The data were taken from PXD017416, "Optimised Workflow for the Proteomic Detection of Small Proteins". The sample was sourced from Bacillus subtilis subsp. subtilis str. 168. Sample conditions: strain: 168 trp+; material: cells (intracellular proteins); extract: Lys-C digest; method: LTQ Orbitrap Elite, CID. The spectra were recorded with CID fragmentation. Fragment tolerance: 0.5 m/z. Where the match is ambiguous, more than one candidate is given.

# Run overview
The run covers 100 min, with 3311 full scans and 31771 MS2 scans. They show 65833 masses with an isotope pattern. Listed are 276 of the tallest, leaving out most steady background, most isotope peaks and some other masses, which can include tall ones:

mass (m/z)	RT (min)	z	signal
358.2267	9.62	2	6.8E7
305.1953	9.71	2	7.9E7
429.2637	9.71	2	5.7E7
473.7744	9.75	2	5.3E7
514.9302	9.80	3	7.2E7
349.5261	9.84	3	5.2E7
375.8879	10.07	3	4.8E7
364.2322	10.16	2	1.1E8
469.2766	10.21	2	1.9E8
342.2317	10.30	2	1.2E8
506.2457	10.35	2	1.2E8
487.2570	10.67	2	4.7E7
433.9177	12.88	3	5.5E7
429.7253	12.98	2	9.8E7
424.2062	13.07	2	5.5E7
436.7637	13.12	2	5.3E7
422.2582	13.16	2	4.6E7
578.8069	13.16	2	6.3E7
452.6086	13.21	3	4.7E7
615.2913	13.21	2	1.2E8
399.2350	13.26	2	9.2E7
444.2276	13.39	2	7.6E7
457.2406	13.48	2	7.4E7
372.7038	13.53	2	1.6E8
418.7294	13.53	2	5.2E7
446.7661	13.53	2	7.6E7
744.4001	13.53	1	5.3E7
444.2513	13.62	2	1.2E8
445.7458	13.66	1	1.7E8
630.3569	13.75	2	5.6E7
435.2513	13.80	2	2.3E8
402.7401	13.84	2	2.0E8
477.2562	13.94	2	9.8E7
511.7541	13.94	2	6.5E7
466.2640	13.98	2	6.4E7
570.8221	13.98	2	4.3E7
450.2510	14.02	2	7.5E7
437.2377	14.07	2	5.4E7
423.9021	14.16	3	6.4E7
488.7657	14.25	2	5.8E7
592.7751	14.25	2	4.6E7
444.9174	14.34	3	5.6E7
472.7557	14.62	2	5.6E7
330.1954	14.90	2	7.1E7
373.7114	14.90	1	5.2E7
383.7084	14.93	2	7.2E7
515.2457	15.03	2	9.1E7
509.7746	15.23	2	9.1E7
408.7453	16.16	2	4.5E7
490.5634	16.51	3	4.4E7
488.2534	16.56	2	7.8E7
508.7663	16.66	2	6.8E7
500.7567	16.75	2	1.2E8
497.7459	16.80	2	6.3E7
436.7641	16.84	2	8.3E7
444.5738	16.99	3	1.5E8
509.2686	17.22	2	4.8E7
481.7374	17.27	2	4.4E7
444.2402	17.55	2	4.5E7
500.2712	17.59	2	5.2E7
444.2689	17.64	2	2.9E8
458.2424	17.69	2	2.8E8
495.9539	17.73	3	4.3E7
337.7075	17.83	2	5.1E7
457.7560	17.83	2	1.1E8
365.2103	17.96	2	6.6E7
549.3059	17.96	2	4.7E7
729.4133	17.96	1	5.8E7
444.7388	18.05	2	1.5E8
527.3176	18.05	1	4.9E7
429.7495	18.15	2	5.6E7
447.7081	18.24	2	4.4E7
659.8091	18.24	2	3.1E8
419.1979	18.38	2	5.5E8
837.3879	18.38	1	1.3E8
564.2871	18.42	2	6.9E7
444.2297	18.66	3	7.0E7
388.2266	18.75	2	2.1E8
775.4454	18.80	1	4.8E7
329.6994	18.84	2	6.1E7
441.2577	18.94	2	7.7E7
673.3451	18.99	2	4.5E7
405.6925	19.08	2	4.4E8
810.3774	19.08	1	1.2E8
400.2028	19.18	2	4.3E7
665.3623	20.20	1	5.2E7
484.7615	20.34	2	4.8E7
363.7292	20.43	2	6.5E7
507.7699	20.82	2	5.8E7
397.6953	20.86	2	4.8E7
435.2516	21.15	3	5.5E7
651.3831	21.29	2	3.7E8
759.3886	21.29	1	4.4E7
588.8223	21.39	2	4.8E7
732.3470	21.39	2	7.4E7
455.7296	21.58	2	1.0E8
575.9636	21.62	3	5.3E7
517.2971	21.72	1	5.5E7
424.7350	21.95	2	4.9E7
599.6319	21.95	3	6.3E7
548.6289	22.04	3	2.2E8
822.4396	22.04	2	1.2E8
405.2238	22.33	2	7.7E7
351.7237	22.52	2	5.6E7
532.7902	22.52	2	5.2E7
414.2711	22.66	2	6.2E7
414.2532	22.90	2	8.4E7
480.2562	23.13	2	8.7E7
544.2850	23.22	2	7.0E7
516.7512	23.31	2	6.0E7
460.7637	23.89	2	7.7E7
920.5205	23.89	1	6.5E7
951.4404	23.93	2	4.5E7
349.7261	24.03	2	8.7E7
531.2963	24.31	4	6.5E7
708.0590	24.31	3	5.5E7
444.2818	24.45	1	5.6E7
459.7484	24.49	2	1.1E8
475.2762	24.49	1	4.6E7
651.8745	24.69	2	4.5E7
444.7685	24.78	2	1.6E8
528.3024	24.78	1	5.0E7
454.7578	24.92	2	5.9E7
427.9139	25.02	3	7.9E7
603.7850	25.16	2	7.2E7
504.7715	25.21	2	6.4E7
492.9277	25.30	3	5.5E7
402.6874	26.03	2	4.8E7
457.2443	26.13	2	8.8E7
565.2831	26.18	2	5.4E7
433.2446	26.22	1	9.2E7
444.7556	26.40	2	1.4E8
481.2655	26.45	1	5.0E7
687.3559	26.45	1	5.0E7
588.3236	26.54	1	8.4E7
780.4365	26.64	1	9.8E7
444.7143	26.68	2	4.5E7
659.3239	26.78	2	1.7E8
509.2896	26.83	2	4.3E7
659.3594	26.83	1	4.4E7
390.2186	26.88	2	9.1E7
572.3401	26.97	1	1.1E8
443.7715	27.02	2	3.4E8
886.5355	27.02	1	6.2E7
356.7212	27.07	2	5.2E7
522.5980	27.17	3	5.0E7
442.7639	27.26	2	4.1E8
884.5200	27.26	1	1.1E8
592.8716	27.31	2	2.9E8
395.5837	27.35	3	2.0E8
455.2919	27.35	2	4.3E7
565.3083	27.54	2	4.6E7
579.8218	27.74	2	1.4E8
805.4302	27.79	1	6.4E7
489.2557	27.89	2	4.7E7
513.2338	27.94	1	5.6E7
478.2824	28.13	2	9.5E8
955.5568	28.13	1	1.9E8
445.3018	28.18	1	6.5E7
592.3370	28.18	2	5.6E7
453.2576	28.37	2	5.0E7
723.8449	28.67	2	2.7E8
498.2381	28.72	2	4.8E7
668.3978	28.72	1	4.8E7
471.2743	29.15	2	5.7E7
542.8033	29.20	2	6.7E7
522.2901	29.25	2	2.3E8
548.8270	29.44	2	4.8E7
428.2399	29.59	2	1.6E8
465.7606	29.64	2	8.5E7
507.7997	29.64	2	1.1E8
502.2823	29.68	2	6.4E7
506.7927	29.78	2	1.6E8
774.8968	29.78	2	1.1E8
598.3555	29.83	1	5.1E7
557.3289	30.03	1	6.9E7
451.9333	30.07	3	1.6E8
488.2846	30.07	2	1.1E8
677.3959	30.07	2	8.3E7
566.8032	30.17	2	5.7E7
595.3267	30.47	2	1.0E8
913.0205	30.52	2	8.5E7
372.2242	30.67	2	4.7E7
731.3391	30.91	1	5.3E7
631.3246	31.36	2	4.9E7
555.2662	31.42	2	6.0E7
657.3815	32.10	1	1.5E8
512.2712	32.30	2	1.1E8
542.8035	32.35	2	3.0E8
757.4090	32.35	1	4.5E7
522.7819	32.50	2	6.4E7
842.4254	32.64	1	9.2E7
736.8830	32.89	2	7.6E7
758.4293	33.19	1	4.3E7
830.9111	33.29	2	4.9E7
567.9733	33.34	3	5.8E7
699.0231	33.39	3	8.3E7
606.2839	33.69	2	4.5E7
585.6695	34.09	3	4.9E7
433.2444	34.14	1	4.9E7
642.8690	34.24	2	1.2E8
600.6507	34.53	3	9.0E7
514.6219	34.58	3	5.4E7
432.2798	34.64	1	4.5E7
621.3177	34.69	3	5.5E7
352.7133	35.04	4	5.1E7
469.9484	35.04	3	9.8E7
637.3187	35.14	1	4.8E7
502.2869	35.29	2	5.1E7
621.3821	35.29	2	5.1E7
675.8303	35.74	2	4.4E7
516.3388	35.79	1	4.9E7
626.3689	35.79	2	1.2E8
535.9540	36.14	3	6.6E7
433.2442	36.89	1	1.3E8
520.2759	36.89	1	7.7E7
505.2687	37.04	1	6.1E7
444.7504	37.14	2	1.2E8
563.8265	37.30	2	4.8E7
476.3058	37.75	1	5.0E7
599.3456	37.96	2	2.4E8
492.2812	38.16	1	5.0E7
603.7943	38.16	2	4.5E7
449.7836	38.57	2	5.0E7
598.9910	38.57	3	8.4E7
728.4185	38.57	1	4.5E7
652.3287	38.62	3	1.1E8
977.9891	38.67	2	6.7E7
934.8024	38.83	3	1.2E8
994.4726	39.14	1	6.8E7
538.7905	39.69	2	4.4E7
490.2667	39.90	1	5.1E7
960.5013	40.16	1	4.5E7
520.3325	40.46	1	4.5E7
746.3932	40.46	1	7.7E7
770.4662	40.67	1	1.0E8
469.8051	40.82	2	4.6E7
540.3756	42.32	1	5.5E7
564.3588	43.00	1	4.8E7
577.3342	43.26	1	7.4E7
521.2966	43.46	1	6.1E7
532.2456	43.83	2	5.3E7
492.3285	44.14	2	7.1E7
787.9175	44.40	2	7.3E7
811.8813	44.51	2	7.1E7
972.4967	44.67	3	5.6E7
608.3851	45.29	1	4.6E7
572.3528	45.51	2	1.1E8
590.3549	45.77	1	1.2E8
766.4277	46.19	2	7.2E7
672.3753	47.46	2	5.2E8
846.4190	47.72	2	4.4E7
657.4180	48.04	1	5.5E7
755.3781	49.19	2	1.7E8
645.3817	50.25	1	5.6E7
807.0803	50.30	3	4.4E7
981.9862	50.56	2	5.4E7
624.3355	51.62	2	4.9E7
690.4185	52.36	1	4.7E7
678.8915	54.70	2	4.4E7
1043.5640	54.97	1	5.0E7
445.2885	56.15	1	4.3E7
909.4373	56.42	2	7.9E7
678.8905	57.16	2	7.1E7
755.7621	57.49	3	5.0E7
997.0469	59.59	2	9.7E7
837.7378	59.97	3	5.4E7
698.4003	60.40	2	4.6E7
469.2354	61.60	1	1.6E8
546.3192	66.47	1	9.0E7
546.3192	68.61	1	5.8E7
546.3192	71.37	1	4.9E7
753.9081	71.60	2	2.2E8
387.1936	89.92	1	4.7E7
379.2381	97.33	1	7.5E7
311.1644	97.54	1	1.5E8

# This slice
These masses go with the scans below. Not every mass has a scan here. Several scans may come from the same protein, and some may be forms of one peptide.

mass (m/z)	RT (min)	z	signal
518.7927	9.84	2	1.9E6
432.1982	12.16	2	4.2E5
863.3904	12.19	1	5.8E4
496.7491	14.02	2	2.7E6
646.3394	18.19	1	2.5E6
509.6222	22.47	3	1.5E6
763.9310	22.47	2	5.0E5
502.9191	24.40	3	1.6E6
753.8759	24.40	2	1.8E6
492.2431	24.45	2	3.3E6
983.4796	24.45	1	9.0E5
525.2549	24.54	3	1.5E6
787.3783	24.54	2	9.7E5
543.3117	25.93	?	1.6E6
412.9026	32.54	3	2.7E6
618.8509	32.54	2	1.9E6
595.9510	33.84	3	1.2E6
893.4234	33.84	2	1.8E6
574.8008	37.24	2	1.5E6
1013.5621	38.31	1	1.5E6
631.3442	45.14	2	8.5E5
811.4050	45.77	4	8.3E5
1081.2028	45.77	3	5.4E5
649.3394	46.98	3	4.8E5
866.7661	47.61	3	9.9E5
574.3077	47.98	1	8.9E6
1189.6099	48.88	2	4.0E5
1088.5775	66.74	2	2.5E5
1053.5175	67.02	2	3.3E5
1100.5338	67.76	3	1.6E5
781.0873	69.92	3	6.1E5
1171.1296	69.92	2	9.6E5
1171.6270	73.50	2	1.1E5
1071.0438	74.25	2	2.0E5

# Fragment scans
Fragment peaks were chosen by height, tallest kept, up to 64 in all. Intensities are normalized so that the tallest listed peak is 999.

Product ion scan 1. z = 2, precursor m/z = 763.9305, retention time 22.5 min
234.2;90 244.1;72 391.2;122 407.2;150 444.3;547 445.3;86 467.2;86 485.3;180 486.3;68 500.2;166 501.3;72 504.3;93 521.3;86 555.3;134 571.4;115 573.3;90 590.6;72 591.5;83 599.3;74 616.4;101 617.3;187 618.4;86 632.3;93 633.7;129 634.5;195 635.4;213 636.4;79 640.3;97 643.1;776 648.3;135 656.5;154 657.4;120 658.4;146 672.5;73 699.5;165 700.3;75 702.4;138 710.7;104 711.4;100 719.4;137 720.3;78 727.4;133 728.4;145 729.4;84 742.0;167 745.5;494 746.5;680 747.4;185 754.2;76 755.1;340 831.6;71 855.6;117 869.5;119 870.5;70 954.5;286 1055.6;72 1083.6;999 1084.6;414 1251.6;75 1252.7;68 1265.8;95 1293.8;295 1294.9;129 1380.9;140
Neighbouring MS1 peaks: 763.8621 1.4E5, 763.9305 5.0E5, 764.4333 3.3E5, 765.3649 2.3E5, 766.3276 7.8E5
Interpretation: IEQRLSQVEPISK 99%
Annotated peaks: 234.2 y(2); 444.3 y(4); 445.3 y(4) isotope; 555.3 y(5)-18; 573.3 y(5); 640.3 b(5); 643.1 y(11)^2+; 672.5 y(6); 727.4 b(6); 755.1 parent-18^2+; 855.6 b(7); 869.5 y(8)-18; 954.5 b(8); 1055.6 a(9); 1083.6 b(9); 1084.6 b(9) isotope; 1293.8 b(11); 1294.9 b(11) isotope; 1380.9 b(12)

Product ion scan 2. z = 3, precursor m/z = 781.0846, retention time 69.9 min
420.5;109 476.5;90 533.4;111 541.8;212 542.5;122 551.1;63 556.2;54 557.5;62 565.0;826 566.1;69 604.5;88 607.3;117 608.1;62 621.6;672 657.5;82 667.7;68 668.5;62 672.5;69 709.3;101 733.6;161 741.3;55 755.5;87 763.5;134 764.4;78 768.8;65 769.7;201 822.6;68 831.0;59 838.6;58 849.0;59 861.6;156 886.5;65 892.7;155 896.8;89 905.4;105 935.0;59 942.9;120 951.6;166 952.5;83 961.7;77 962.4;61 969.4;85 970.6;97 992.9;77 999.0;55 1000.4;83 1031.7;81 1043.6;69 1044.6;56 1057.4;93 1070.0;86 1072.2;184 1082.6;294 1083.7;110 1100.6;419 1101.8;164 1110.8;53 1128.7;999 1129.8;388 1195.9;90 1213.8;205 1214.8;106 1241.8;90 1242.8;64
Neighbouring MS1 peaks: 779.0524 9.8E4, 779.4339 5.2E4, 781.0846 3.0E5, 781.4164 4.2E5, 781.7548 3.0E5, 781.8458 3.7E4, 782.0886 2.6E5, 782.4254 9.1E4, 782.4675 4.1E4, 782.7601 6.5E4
Interpretation: IDQSLDITTILPAVQEAIESGK 99%
Annotated peaks: 420.5 y(4); 533.4 y(5); 557.5 b(5); 565.0 y(11)^2+; 604.5 y(6); 607.3 b(11)^2+; 621.6 y(12)^2+; 672.5 b(6); 733.6 y(7); 861.6 y(8); 886.5 b(8); 905.4 b(17)^2+; 961.7 b(18)^2+; 970.6 b(9)-17; 1031.7 y(10); 1057.4 y(20)^2+; 1070.0 b(20)^2+; 1082.6 b(10)-18; 1100.6 b(10); 1101.8 b(10) isotope; 1128.7 y(11); 1129.8 y(11) isotope; 1213.8 b(11); 1214.8 b(11) isotope; 1241.8 y(12); 1242.8 y(12) isotope

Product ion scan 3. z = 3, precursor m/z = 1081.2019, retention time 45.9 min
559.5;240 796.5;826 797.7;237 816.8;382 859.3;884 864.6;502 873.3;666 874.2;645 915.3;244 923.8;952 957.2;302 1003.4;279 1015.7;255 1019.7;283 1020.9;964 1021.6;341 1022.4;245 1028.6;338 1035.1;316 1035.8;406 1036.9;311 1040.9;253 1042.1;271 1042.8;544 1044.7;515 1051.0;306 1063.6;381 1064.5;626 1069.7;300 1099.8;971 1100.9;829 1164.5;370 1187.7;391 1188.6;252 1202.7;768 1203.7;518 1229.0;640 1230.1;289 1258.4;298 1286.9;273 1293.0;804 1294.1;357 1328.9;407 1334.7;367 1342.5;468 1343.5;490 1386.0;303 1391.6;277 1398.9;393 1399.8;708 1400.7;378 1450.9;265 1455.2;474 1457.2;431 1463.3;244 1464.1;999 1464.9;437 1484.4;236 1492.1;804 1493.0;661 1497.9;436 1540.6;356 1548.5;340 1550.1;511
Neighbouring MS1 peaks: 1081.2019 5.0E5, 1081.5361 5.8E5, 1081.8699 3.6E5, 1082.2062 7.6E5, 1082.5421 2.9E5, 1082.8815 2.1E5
Interpretation: NMERLNQSNDRLC[Carbamidomethyl]IPQIDEEQVLEGLK 99%
Annotated peaks: 559.5 y(5); 816.8 b(13)^2+; 873.3 b(14)^2+; 915.3 y(8); 1020.9 y(17)^2+; 1042.1 b(17)^2+; 1044.7 y(9); 1099.8 b(18)^2+; 1164.5 b(19)^2+; 1202.7 b(10); 1203.7 b(10) isotope; 1229.0 b(20)^2+; 1293.0 b(21)^2+; 1342.5 b(22)^2+; 1398.9 b(23)^2+; 1463.3 b(24)^2+; 1492.1 b(25)^2+; 1497.9 y(13); 1548.5 b(26)^2+

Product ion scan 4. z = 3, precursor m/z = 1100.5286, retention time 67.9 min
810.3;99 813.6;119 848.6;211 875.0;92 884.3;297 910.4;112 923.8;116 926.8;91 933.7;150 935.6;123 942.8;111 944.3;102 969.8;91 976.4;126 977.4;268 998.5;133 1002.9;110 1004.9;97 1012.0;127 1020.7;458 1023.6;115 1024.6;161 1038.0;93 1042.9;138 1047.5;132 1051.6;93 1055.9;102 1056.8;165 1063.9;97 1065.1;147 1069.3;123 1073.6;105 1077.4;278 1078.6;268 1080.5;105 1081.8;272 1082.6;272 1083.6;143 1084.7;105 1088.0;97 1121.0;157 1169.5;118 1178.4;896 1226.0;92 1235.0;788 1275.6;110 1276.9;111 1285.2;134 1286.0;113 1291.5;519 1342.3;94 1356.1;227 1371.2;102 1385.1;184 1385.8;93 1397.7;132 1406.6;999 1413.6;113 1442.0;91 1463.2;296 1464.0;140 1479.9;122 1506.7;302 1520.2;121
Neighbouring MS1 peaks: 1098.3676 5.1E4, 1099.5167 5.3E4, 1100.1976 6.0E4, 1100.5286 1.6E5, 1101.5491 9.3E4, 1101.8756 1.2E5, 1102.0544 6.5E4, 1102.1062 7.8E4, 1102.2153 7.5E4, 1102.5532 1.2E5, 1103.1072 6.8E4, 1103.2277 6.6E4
Interpretation: SAESITELLDSISSVASNTGN[Deamidated]IADLSSSMRDK 50%; alternatively SAESITELLDSISSVASN[Deamidated]TGNIADLSSSMRDK 40%
Annotated peaks (first sequence): 810.3 y(7); 977.4 y(19)^2+; 1020.7 y(20)^2+; 1121.0 y(22)^2+; 1178.4 y(23)^2+; 1235.0 y(24)^2+; 1291.5 y(25)^2+; 1356.1 y(26)^2+; 1406.6 y(27)^2+; 1463.2 y(28)^2+; 1506.7 y(29)^2+

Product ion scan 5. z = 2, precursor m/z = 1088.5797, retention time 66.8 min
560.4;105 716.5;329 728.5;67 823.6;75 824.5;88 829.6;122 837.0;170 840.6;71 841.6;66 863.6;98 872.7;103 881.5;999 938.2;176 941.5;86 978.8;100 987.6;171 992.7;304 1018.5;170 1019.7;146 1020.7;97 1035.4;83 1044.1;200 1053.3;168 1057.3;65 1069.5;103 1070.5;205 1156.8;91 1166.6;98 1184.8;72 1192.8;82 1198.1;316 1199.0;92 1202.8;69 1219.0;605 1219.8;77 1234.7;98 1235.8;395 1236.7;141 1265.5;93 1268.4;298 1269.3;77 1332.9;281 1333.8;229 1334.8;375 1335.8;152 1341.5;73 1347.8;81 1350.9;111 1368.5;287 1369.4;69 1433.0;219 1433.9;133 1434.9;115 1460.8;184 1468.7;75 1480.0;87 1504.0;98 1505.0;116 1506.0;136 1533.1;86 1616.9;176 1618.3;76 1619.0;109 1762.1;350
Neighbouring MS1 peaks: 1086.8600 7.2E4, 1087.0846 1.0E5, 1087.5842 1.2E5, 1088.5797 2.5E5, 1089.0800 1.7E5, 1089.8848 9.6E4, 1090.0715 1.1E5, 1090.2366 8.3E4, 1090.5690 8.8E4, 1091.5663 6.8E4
Interpretation: DWIPNAEGTSLYIRPFIIA 99%
Annotated peaks: 560.4 y(5); 716.5 y(6); 829.6 y(7); 881.5 y(16)^2+; 938.2 y(17)^2+; 987.6 b(17)^2+; 992.7 y(8); 1044.1 b(18)^2+; 1166.6 b(11)-18; 1184.8 b(11); 1192.8 y(10); 1347.8 b(12); 1350.9 y(12); 1460.8 b(13); 1480.0 y(13); 1616.9 b(14); 1762.1 y(16)

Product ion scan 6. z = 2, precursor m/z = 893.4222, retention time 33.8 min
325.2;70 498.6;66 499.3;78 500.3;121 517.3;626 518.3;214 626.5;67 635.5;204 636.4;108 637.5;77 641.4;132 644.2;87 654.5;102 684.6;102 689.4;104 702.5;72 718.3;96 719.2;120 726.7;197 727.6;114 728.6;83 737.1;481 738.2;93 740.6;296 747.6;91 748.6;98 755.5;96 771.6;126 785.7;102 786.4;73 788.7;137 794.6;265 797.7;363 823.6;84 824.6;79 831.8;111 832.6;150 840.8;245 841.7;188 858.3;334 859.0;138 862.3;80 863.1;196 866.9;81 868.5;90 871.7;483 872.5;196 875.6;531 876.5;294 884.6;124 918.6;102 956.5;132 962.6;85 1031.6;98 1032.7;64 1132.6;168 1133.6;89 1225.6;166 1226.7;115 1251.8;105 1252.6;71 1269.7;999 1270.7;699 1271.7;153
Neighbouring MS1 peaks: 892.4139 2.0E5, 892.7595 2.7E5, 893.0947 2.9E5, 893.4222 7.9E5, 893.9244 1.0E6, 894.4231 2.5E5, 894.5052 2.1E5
Interpretation: TPDGEFRDITHPINSS 99%
Annotated peaks: 499.3 y(5)-18; 500.3 b(5); 517.3 y(5); 518.3 y(5) isotope; 654.5 y(6); 737.1 y(13)^2+; 755.5 y(7); 786.4 b(7)-17; 794.6 y(14)^2+; 797.7 b(14)^2+; 868.5 y(8); 884.6 parent-18^2+; 918.6 b(8); 1031.6 b(9); 1032.7 b(9) isotope; 1132.6 b(10); 1133.6 b(10) isotope; 1269.7 b(11); 1270.7 b(11) isotope

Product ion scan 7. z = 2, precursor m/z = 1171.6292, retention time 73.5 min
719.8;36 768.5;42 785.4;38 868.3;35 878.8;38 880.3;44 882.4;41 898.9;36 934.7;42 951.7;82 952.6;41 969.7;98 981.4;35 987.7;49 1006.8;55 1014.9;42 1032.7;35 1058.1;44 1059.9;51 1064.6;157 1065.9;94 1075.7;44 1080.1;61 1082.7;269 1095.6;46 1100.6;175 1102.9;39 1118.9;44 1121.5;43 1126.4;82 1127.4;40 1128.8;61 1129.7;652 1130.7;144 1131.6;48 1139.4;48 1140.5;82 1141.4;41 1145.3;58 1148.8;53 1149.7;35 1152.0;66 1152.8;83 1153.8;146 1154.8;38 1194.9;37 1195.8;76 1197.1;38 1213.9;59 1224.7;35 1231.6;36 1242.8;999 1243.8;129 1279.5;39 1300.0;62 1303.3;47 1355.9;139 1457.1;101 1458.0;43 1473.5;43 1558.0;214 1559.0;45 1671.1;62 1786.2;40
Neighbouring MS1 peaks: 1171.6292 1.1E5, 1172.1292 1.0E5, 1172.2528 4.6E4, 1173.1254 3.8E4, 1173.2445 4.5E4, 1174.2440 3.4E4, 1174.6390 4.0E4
Interpretation: IDQSLDITTILPAVQ[Deamidated]EAIESGK 80%; alternatively other 20%
Annotated peaks: 768.5 b(7)-17; 785.4 b(7); 969.7 b(9)-18; 987.7 b(9); 1032.7 y(10); 1082.7 b(10)-18; 1100.6 b(10); 1129.7 y(11); 1130.7 y(11) isotope; 1195.8 b(11)-18; 1213.9 b(11); 1242.8 y(12); 1243.8 y(12) isotope; 1355.9 y(13); 1457.1 y(14); 1458.0 y(14) isotope; 1558.0 y(15); 1559.0 y(15) isotope; 1671.1 y(16); 1786.2 y(17)

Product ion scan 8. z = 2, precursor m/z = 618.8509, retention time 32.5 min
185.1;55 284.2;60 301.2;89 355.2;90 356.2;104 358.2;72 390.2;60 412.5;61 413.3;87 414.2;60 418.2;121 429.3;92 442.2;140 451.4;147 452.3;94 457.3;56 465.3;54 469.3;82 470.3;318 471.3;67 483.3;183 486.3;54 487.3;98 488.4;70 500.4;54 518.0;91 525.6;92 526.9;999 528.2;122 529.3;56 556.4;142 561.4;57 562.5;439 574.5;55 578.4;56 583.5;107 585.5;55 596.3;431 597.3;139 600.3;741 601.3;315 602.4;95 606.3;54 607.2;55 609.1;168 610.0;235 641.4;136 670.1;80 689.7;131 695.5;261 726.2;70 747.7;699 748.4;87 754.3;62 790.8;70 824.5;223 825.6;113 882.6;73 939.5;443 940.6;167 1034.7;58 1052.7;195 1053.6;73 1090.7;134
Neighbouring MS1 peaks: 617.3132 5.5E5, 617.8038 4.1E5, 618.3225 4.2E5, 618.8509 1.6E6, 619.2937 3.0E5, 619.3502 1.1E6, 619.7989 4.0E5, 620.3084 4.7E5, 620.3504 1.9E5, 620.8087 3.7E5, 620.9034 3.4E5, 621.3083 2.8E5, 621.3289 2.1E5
Interpretation: IAIDEVIQAHK 99%
Annotated peaks: 185.1 b(2); 284.2 y(2); 355.2 y(3); 413.3 b(4); 465.3 y(4)-18; 470.3 y(8)^2+; 483.3 y(4); 518.0 y(9)-18^2+; 526.9 y(9)^2+; 562.5 y(10)^2+; 578.4 y(5)-18; 596.3 y(5); 597.3 y(5) isotope; 610.0 parent-18^2+; 641.4 b(6); 695.5 y(6); 824.5 y(7); 825.6 y(7) isotope; 882.6 b(8); 939.5 y(8); 940.6 y(8) isotope; 1034.7 y(9)-18; 1052.7 y(9); 1053.6 y(9) isotope; 1090.7 b(10)

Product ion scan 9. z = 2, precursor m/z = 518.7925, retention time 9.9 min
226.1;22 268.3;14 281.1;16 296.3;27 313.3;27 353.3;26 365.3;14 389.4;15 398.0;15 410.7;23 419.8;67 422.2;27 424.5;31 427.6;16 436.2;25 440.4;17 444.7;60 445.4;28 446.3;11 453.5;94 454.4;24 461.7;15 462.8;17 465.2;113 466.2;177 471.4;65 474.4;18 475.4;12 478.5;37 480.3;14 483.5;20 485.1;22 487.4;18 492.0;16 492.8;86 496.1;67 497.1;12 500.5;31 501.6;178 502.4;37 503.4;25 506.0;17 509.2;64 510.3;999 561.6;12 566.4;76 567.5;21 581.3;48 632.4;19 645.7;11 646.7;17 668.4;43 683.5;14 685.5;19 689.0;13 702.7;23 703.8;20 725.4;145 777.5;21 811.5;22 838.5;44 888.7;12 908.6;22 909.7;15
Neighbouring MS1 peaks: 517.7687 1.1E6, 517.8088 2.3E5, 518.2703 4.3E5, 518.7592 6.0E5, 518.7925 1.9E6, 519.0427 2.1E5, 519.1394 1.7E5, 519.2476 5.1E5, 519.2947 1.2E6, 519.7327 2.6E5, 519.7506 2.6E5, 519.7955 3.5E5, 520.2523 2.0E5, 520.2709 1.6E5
Interpretation: KPKPDPNQL 98%
Annotated peaks: 226.1 b(2); 453.5 b(8)^2+; 471.4 y(4); 566.4 b(5); 567.5 b(5) isotope; 777.5 b(7); 811.5 y(7); 908.6 y(8); 909.7 y(8) isotope

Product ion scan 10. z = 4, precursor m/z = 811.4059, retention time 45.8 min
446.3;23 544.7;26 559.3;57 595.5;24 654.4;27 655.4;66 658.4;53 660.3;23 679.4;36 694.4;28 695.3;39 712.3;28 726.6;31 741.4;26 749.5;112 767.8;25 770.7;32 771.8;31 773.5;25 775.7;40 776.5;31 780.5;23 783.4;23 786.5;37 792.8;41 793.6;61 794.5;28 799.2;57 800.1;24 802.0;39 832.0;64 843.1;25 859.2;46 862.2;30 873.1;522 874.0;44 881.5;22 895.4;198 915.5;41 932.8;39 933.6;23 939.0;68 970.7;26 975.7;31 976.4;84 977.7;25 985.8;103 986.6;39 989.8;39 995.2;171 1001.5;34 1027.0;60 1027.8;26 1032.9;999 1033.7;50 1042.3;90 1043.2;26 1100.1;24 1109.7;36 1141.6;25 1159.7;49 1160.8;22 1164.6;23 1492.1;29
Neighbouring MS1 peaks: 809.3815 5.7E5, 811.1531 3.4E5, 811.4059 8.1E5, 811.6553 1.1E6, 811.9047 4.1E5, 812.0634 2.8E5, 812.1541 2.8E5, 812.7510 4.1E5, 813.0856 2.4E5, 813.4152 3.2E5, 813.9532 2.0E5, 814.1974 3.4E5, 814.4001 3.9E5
Interpretation: NMERLNQSNDRLC[Carbamidomethyl]IPQIDEEQVLEGLK as its M+1 isotope 40%; alternatively NMERLNQSN[Deamidated]DRLC[Carbamidomethyl]IPQIDEEQVLEGLK 25%; alternatively N[Deamidated]MERLNQSNDRLC[Carbamidomethyl]IPQIDEEQVLEGLK 15%; alternatively NMERLN[Deamidated]QSNDRLC[Carbamidomethyl]IPQIDEEQVLEGLK 10%
Annotated peaks (first sequence): 446.3 y(4); 559.3 y(5); 658.4 y(6); 749.5 y(13)^2+; 786.5 y(7); 873.1 b(14)^2+; 895.4 b(22)^3+; 915.5 y(8); 976.4 b(16)-18^2+; 985.8 b(16)^2+; 995.2 b(25)^3+; 1032.9 b(26)^3+ or b(17)-18^2+; 1042.3 b(17)^2+; 1141.6 y(10)-18; 1159.7 y(10); 1160.8 y(10) isotope

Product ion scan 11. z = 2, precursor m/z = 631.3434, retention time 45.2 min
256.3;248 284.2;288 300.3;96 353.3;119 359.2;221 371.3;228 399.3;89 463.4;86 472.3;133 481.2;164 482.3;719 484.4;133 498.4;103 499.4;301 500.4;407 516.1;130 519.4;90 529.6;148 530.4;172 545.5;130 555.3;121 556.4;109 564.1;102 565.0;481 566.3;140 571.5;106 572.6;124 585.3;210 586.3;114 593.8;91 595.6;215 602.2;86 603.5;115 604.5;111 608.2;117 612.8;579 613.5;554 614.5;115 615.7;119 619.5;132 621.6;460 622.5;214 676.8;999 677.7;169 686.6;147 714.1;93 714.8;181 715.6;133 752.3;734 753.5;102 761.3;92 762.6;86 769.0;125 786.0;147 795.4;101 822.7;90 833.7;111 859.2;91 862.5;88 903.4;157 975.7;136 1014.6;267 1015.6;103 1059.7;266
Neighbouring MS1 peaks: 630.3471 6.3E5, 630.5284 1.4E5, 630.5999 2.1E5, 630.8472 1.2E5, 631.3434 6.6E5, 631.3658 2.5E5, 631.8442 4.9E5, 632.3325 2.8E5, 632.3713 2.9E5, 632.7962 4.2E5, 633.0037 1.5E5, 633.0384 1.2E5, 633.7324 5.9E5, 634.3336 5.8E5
Interpretation: LGEEFTLIRPS 90%
Annotated peaks: 300.3 b(3); 359.2 y(3); 472.3 y(4); 585.3 y(5); 686.6 y(6); 833.7 y(7); 903.4 b(8); 1059.7 b(9)

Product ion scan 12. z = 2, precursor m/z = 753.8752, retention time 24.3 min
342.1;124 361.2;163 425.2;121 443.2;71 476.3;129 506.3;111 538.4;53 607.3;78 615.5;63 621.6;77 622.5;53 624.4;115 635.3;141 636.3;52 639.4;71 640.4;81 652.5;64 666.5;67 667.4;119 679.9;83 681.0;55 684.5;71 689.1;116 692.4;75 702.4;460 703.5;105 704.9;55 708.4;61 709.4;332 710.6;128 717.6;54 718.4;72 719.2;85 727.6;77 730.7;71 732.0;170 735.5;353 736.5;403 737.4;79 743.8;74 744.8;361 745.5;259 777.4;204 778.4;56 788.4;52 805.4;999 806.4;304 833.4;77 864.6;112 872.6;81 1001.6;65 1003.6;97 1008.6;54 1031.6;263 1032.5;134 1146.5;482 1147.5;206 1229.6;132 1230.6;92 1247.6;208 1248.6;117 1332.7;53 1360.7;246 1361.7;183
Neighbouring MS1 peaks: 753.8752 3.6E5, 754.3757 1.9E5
Interpretation: RYGEEGLPEDTIK 99%
Annotated peaks: 361.2 y(3); 476.3 y(4); 506.3 b(4); 607.3 a(5); 624.4 b(11)^2+; 635.3 b(5); 636.3 b(5) isotope; 684.5 y(6)-18; 692.4 b(6); 702.4 y(6); 703.5 y(6) isotope; 744.8 parent-18^2+; 777.4 a(7); 788.4 b(7)-17; 805.4 b(7); 806.4 b(7) isotope; 872.6 y(8); 1001.6 y(9); 1003.6 a(9); 1031.6 b(9); 1032.5 b(9) isotope; 1146.5 b(10); 1147.5 b(10) isotope; 1229.6 b(11)-18; 1247.6 b(11); 1248.6 b(11) isotope; 1360.7 b(12); 1361.7 b(12) isotope

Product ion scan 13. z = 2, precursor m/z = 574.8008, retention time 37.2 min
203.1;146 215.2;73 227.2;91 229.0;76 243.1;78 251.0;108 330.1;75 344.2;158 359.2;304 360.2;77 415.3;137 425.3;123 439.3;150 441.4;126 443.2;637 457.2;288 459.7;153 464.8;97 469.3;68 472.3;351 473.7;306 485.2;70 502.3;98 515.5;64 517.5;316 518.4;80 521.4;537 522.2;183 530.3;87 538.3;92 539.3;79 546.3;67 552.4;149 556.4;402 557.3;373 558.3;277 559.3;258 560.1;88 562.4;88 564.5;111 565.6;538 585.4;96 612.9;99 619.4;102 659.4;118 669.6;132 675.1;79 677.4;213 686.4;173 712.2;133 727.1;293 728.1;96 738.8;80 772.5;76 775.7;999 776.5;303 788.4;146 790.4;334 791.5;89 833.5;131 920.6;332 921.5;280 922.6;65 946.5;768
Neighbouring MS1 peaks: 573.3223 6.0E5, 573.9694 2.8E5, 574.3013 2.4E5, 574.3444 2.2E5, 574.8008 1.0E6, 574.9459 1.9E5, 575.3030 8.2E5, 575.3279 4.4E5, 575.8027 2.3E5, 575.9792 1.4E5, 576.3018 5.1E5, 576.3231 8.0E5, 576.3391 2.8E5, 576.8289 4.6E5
Against scan 11, the neutral mass is about 113.09 Da lighter. Recurring here: that scan's y(3), y(4), y(5), y(6) and y(7). Shifted by that mass: that scan's b(8) to 790.4 (b(7) here), b(9) to 946.5 (b(8) here).
Interpretation: GEEFTLIRPS 99%
Annotated peaks: 203.1 y(2); 359.2 y(3); 360.2 y(3) isotope; 472.3 y(4); 473.7 b(8)^2+; 565.6 parent-18^2+; 585.4 y(5); 659.4 b(6)-18; 677.4 b(6); 686.4 y(6); 772.5 b(7)-18; 790.4 b(7); 791.5 b(7) isotope; 833.5 y(7); 946.5 b(8)

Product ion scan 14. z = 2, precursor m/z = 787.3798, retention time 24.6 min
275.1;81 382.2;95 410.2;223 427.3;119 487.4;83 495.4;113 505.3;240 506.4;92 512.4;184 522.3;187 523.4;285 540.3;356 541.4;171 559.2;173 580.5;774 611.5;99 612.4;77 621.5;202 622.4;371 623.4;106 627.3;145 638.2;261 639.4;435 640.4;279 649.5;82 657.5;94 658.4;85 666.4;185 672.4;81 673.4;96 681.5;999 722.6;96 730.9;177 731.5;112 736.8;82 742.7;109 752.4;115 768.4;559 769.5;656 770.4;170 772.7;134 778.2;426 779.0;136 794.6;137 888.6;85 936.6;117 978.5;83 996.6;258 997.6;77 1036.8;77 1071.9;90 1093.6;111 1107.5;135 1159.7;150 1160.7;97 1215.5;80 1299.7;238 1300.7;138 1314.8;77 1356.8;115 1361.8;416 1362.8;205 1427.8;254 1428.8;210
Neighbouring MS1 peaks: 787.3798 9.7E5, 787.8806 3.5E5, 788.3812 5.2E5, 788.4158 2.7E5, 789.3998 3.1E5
Interpretation: IVSDYSDRFSEGAK 99%
Annotated peaks: 275.1 y(3); 580.5 y(10)^2+; 621.5 y(6)-17; 638.2 y(6) or y(11)^2+; 681.5 y(12)^2+; 730.9 y(13)^2+; 778.2 parent-18^2+; 794.6 y(7); 936.6 b(8); 978.5 y(9)-18; 996.6 y(9); 997.6 y(9) isotope; 1159.7 y(10); 1160.7 y(10) isotope; 1299.7 b(11); 1300.7 b(11) isotope; 1356.8 b(12); 1361.8 y(12); 1362.8 y(12) isotope; 1427.8 b(13); 1428.8 b(13) isotope

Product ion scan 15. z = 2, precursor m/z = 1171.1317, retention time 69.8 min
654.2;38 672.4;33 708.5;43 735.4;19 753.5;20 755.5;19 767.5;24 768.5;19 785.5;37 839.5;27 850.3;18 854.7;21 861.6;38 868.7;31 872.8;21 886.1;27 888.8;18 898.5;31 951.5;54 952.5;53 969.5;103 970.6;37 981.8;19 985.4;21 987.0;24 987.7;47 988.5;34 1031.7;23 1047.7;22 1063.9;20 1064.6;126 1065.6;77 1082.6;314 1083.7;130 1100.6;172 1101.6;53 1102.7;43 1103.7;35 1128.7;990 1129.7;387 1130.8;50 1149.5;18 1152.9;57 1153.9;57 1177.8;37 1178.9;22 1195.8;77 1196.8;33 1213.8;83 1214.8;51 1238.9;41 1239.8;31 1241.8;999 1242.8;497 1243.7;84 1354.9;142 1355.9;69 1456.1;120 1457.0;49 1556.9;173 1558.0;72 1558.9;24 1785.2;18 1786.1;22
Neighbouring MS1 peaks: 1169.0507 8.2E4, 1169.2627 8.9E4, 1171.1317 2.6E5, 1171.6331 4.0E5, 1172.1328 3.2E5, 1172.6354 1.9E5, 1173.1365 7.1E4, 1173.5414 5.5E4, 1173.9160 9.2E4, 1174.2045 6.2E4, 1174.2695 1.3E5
The same neutral mass as scan 2, at another charge and at about the same time. Shared peaks include that scan's b(6), b(10), b(11), y(8), y(10), y(11) and y(12).
Interpretation: IDQSLDITTILPAVQEAIESGK 90%
Annotated peaks: 672.4 b(6); 767.5 b(7)-18; 785.5 b(7); 861.6 y(8); 868.7 b(8)-18; 969.5 b(9)-18; 987.7 b(9); 988.5 b(9) isotope; 1031.7 y(10); 1082.6 b(10)-18; 1100.6 b(10); 1101.6 b(10) isotope; 1128.7 y(11); 1129.7 y(11) isotope; 1195.8 b(11)-18; 1213.8 b(11); 1214.8 b(11) isotope; 1241.8 y(12); 1242.8 y(12) isotope; 1354.9 y(13); 1355.9 y(13) isotope; 1456.1 y(14); 1457.0 y(14) isotope; 1556.9 y(15); 1558.0 y(15) isotope

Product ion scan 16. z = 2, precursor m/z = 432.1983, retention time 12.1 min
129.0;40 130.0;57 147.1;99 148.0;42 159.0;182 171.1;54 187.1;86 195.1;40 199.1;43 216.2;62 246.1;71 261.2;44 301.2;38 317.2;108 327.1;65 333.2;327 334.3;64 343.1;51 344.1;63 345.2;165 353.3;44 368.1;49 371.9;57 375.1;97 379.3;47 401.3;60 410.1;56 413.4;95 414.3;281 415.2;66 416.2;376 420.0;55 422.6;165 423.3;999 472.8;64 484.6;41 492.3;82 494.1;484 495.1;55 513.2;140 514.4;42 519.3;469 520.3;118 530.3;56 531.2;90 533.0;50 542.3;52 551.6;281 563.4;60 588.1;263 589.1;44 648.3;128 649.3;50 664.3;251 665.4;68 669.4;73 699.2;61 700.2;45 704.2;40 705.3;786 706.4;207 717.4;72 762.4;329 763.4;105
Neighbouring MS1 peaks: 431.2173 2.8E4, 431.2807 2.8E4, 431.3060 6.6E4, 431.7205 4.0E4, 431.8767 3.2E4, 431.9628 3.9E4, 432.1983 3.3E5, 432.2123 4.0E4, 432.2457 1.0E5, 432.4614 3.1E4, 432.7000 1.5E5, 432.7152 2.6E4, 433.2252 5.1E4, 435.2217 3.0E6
Interpretation: TGGEGEWK 99%
Annotated peaks: 147.1 y(1); 216.2 b(3); 317.2 a(4); 327.1 b(4)-18; 333.2 y(2); 345.2 b(4); 423.3 parent-18^2+; 513.2 b(6)-18; 514.4 b(6)-18 isotope; 519.3 y(4); 520.3 y(4) isotope; 531.2 b(6); 648.3 y(5); 649.3 y(5) isotope; 699.2 b(7)-18; 705.3 y(6); 706.4 y(6) isotope; 717.4 b(7); 762.4 y(7); 763.4 y(7) isotope

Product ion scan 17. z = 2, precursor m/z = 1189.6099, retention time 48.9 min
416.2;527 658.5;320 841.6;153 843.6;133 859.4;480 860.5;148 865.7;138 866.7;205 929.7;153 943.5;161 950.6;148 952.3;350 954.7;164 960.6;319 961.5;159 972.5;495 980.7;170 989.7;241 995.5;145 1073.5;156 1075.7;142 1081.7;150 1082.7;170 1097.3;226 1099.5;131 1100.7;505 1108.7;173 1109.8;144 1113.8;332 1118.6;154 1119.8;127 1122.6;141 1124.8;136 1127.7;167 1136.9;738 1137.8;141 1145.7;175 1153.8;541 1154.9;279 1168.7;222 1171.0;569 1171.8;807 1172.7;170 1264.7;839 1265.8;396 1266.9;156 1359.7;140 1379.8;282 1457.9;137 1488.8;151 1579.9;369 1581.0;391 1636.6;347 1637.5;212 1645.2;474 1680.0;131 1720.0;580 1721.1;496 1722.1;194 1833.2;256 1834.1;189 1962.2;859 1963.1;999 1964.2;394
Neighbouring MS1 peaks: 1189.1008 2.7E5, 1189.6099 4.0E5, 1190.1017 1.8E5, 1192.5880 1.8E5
Interpretation: ALGTDQLVSIDTRSFDIEPGDK as its M+1 isotope 90%
Annotated peaks: 416.2 y(4); 658.5 y(6); 960.6 y(17)^2+; 980.7 b(10)-18; 1097.3 y(20)^2+; 1113.8 b(11); 1145.7 y(10)-18; 1153.8 y(21)^2+; 1264.7 y(11); 1265.8 y(11) isotope; 1379.8 y(12); 1457.9 b(14); 1579.9 y(14); 1581.0 y(14) isotope; 1720.0 b(16); 1721.1 b(16) isotope; 1833.2 b(17); 1834.1 b(17) isotope; 1962.2 b(18); 1963.1 b(18) isotope

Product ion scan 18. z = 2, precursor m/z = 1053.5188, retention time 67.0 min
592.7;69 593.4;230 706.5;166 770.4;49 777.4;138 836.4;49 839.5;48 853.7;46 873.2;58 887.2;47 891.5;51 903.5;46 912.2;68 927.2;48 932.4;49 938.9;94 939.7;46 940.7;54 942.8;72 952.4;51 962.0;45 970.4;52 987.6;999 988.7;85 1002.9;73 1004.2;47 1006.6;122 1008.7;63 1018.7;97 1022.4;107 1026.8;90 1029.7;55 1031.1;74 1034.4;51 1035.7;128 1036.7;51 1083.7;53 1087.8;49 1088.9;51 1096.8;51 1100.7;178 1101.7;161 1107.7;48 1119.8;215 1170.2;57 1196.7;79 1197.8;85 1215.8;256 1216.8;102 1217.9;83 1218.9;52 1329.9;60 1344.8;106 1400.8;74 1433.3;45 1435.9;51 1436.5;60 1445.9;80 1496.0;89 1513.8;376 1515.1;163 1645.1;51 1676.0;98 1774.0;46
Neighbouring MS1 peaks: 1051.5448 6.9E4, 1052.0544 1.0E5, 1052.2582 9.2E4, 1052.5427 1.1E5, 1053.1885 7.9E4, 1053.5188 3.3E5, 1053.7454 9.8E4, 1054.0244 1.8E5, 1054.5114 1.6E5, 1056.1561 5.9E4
Interpretation: GLIFDDTEDLPLAIMEDAK 99%
Annotated peaks: 593.4 y(5); 706.5 y(6); 777.4 y(7); 891.5 b(8); 912.2 y(16)^2+; 987.6 y(9); 988.7 y(9) isotope; 1006.6 b(9); 1083.7 y(10)-17; 1100.7 y(10); 1119.8 b(10); 1197.8 y(11)-18; 1215.8 y(11); 1216.8 b(11); 1217.9 b(11) isotope; 1329.9 b(12); 1344.8 y(12); 1400.8 b(13); 1445.9 y(13); 1496.0 b(14)-18; 1513.8 b(14); 1676.0 y(15); 1774.0 b(16)

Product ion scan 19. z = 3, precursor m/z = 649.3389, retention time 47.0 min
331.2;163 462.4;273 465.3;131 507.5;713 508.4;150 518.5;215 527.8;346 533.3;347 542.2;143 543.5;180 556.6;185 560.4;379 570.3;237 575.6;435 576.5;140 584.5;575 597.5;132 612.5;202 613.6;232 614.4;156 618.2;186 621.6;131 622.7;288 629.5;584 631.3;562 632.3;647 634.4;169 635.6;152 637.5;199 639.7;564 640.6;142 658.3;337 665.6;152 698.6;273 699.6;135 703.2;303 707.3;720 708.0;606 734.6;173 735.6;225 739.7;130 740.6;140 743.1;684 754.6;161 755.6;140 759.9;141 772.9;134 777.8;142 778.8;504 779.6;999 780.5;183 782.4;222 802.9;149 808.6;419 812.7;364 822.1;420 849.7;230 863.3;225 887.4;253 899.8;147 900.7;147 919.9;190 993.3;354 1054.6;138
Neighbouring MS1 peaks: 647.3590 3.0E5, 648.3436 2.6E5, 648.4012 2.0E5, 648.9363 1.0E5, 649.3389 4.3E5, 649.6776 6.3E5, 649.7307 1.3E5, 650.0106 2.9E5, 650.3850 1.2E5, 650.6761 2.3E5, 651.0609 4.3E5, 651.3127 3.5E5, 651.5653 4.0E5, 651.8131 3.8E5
Interpretation: DIRVIDGNNGLFVAMPSK 90%
Annotated peaks: 331.2 y(3); 462.4 y(4); 527.8 b(10)^2+; 533.3 y(5); 584.5 b(11)^2+; 597.5 b(5); 618.2 y(12)^2+; 632.3 y(6); 658.3 b(12)^2+; 707.3 b(13)^2+; 743.1 b(14)^2+; 779.6 y(7); 780.5 y(7) isotope; 808.6 b(15)^2+; 900.7 b(17)^2+; 1054.6 b(10)

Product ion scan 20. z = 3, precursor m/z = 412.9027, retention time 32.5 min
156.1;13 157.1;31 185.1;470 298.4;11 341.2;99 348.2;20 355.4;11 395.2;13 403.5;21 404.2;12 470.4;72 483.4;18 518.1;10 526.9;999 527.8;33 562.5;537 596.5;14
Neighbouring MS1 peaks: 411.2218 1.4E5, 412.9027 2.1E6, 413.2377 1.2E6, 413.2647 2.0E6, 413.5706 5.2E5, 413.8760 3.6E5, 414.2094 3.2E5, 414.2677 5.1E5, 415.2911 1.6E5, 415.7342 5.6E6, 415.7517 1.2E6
Same neutral mass as scan 8, at another charge and at about the same time. The peaks in common include that scan's b(2), y(3), y(5), y(8)^2+, y(9)^2+ and y(10)^2+.
Interpretation: IAIDEVIQAHK 99%
Annotated peaks: 157.1 a(2); 185.1 b(2); 355.4 y(3); 470.4 y(8)^2+; 526.9 y(9)^2+; 562.5 y(10)^2+; 596.5 y(5)

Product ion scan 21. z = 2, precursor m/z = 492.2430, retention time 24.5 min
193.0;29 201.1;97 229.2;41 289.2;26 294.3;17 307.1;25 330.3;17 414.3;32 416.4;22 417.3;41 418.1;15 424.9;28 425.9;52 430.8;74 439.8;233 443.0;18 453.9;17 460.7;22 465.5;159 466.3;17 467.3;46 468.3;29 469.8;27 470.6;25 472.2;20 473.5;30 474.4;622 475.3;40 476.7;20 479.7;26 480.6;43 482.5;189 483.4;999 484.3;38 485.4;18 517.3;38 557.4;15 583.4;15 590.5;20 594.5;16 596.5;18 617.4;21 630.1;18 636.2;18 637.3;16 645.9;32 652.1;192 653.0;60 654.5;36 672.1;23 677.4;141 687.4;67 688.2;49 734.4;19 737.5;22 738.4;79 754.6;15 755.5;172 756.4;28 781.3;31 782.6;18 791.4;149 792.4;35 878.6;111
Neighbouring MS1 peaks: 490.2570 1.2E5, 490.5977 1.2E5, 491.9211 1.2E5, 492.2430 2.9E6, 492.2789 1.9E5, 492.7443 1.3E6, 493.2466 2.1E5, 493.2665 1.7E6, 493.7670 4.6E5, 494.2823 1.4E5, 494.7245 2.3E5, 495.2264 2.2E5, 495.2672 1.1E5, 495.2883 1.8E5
Against scan 6, this peptide measures about 802.36 Da lighter. Recurring here: that scan's y(5), y(6) and y(7). Moved by the same mass: that scan's b(9) to 229.2 (b(2) here), b(11) to 467.3 (b(4) here).
Interpretation: DITHPINSS 99%
Annotated peaks: 193.0 y(2); 201.1 a(2); 229.2 b(2); 289.2 y(3)-18; 307.1 y(3); 439.8 b(8)^2+; 467.3 b(4); 483.4 parent-18^2+; 517.3 y(5); 654.5 y(6); 677.4 b(6); 737.5 y(7)-18; 738.4 y(7)-17; 755.5 y(7); 756.4 y(7) isotope; 791.4 b(7); 792.4 b(7) isotope; 878.6 b(8)

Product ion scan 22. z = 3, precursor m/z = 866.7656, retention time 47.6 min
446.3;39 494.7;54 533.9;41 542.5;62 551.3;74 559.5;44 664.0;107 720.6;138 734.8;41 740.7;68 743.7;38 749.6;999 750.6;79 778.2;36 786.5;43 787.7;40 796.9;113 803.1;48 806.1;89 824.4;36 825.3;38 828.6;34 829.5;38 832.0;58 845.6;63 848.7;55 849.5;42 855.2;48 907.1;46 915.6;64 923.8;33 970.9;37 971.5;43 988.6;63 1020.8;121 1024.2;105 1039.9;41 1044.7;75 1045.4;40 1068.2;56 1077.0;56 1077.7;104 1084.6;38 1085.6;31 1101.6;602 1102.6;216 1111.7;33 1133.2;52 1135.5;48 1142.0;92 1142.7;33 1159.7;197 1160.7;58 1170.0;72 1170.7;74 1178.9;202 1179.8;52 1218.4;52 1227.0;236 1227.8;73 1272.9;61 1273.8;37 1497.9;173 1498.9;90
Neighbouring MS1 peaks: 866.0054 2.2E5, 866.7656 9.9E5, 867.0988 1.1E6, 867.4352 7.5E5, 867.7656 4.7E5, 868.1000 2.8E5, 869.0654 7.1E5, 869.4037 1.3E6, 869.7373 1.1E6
Against scan 3, this peptide measures about 643.31 Da lighter. Recurring here: that scan's y(5), y(8), y(9) and y(13). Moved by the same mass, divided by the ion's charge: that scan's b(17)^2+ to 720.6 (b(12)^2+ here), b(18)^2+ to 778.2 (b(13)^2+ here), b(20)^2+ to 907.1 (b(15)^2+ here), b(23)^2+ to 1077.0 (b(18)^2+ here), b(24)^2+ to 1142.0 (b(19)^2+ here).
Interpretation: NQSNDRLC[Carbamidomethyl]IPQIDEEQVLEGLK 99%
Annotated peaks: 446.3 y(4); 559.5 y(5); 664.0 b(11)^2+; 720.6 b(12)^2+; 749.6 y(13)^2+; 778.2 b(13)^2+; 786.5 y(7); 796.9 y(14)-18^2+; 806.1 y(14)^2+; 828.6 b(7); 907.1 b(15)^2+; 915.6 y(8); 988.6 b(8); 1020.8 y(17)^2+ or b(17)^2+; 1044.7 y(9); 1077.0 b(18)^2+; 1084.6 b(9)-17; 1085.6 b(9)-17 isotope; 1101.6 b(9); 1102.6 b(9) isotope; 1142.0 b(19)^2+; 1142.7 y(10)-17; 1159.7 y(10); 1160.7 y(10) isotope; 1178.9 y(20)^2+; 1227.0 b(21)^2+; 1272.9 y(11); 1273.8 y(11) isotope; 1497.9 y(13); 1498.9 y(13) isotope

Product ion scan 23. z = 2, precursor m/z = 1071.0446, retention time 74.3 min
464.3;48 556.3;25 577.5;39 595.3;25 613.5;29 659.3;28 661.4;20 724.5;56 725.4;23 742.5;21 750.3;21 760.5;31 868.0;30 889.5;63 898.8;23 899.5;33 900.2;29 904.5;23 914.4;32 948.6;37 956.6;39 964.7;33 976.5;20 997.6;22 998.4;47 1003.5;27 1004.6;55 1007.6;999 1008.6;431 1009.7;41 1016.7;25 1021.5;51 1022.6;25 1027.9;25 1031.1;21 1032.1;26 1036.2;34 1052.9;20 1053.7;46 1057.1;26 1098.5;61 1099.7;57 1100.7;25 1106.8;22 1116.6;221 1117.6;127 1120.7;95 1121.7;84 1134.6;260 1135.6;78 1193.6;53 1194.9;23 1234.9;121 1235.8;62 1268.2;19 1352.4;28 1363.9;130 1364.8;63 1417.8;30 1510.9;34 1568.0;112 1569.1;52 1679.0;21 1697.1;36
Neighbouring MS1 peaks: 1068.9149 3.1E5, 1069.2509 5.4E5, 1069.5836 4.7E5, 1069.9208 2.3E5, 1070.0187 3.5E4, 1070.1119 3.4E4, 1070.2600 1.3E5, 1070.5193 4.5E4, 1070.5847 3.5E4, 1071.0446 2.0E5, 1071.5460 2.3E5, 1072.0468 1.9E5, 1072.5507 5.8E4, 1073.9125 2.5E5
Interpretation: ETITEGFENIPDAFLGLFK 99%
Annotated peaks: 464.3 y(4); 556.3 b(5)-18; 577.5 y(5); 613.5 b(6)-18; 724.5 y(6); 725.4 y(6) isotope; 750.3 a(7); 760.5 b(7)-18; 889.5 b(8)-18; 899.5 y(16)^2+; 1003.5 b(9)-18; 1004.6 b(9)-17; 1007.6 y(9); 1008.6 y(9) isotope; 1021.5 b(9); 1022.6 b(9) isotope; 1116.6 b(10)-18; 1120.7 y(10); 1121.7 y(10) isotope; 1134.6 b(10); 1135.6 b(10) isotope; 1234.9 y(11); 1235.8 y(11) isotope; 1363.9 y(12); 1364.8 y(12) isotope; 1417.8 b(13); 1510.9 y(13); 1568.0 y(14); 1569.1 y(14) isotope; 1679.0 y(15)-18

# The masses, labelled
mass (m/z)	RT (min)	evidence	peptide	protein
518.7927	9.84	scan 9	KPKPDPNQL	ilvK
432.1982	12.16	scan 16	TGGEGEWK	yvrP
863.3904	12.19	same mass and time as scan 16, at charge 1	TGGEGEWK	yvrP
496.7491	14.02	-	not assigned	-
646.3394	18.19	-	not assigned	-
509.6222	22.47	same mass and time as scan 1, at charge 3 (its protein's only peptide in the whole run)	IEQRLSQVEPISK	hslO (rests on one peptide)
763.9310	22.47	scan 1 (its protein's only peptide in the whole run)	IEQRLSQVEPISK	hslO (rests on one peptide)
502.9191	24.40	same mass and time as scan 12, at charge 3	RYGEEGLPEDTIK	gltA
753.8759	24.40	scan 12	RYGEEGLPEDTIK	gltA
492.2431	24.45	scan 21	DITHPINSS	spoVG
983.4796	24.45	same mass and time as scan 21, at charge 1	DITHPINSS	spoVG
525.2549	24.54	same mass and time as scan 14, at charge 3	IVSDYSDRFSEGAK	yfmJ
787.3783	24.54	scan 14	IVSDYSDRFSEGAK	yfmJ
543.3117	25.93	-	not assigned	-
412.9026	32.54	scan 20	IAIDEVIQAHK	ilvK
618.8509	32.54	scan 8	IAIDEVIQAHK	ilvK
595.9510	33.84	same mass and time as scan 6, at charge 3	TPDGEFRDITHPINSS	spoVG
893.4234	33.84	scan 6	TPDGEFRDITHPINSS	spoVG
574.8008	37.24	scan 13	GEEFTLIRPS	ywrF
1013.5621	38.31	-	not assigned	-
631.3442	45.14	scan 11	LGEEFTLIRPS	ywrF
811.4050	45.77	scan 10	NMERLNQSNDRLC[Carbamidomethyl]IPQIDEEQVLEGLK as its M+1 isotope (uncertain)	ilvK
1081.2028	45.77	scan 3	NMERLNQSNDRLC[Carbamidomethyl]IPQIDEEQVLEGLK	ilvK
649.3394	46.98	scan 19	DIRVIDGNNGLFVAMPSK	spoVG
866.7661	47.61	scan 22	NQSNDRLC[Carbamidomethyl]IPQIDEEQVLEGLK	ilvK
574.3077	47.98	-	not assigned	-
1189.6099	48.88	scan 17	ALGTDQLVSIDTRSFDIEPGDK as its M+1 isotope	prpC
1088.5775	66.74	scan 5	DWIPNAEGTSLYIRPFIIA	ilvK
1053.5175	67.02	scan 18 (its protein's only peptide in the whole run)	GLIFDDTEDLPLAIMEDAK	mhqE (rests on one peptide)
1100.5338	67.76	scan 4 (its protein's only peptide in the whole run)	SAESITELLDSISSVASNTGN[Deamidated]IADLSSSMRDK (site uncertain)	yoaH (rests on one peptide)
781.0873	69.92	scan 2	IDQSLDITTILPAVQEAIESGK	gltA
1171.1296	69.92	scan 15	IDQSLDITTILPAVQEAIESGK	gltA
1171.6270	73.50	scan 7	IDQSLDITTILPAVQ[Deamidated]EAIESGK (uncertain)	gltA, if the peptide is right
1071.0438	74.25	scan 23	ETITEGFENIPDAFLGLFK	yfmJ

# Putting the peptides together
- Scans 2, 12 and 15: 2 peptides of Glutamate synthase [NADPH] large chain (gltA, P39812). These scans cover residues 1217-1238 and 1264-1276 of its 1520 residues. Scan 7 may belong here too.
- Scans 3, 5, 8, 9, 10, 20 and 22: 5 peptides of Branched-chain-amino-acid aminotransferase 2 (ilvK, P39576). These scans cover residues 15-23, 92-118, 126-144 and 281-291 of its 363 residues.
- Scans 6, 19 and 21: 3 peptides of Putative septation protein SpoVG (spoVG, P28015). These scans cover residues 33-50 and 52-67 of its 97 residues.
- Scans 11 and 13: 2 peptides of Uncharacterized protein YwrF (ywrF, O05220). These scans cover residues 195-205 of its 205 residues.
- Scans 14 and 23: 2 peptides of Putative NADP-dependent oxidoreductase YfmJ (yfmJ, O34812). These scans cover residues 278-291 and 306-324 of its 339 residues.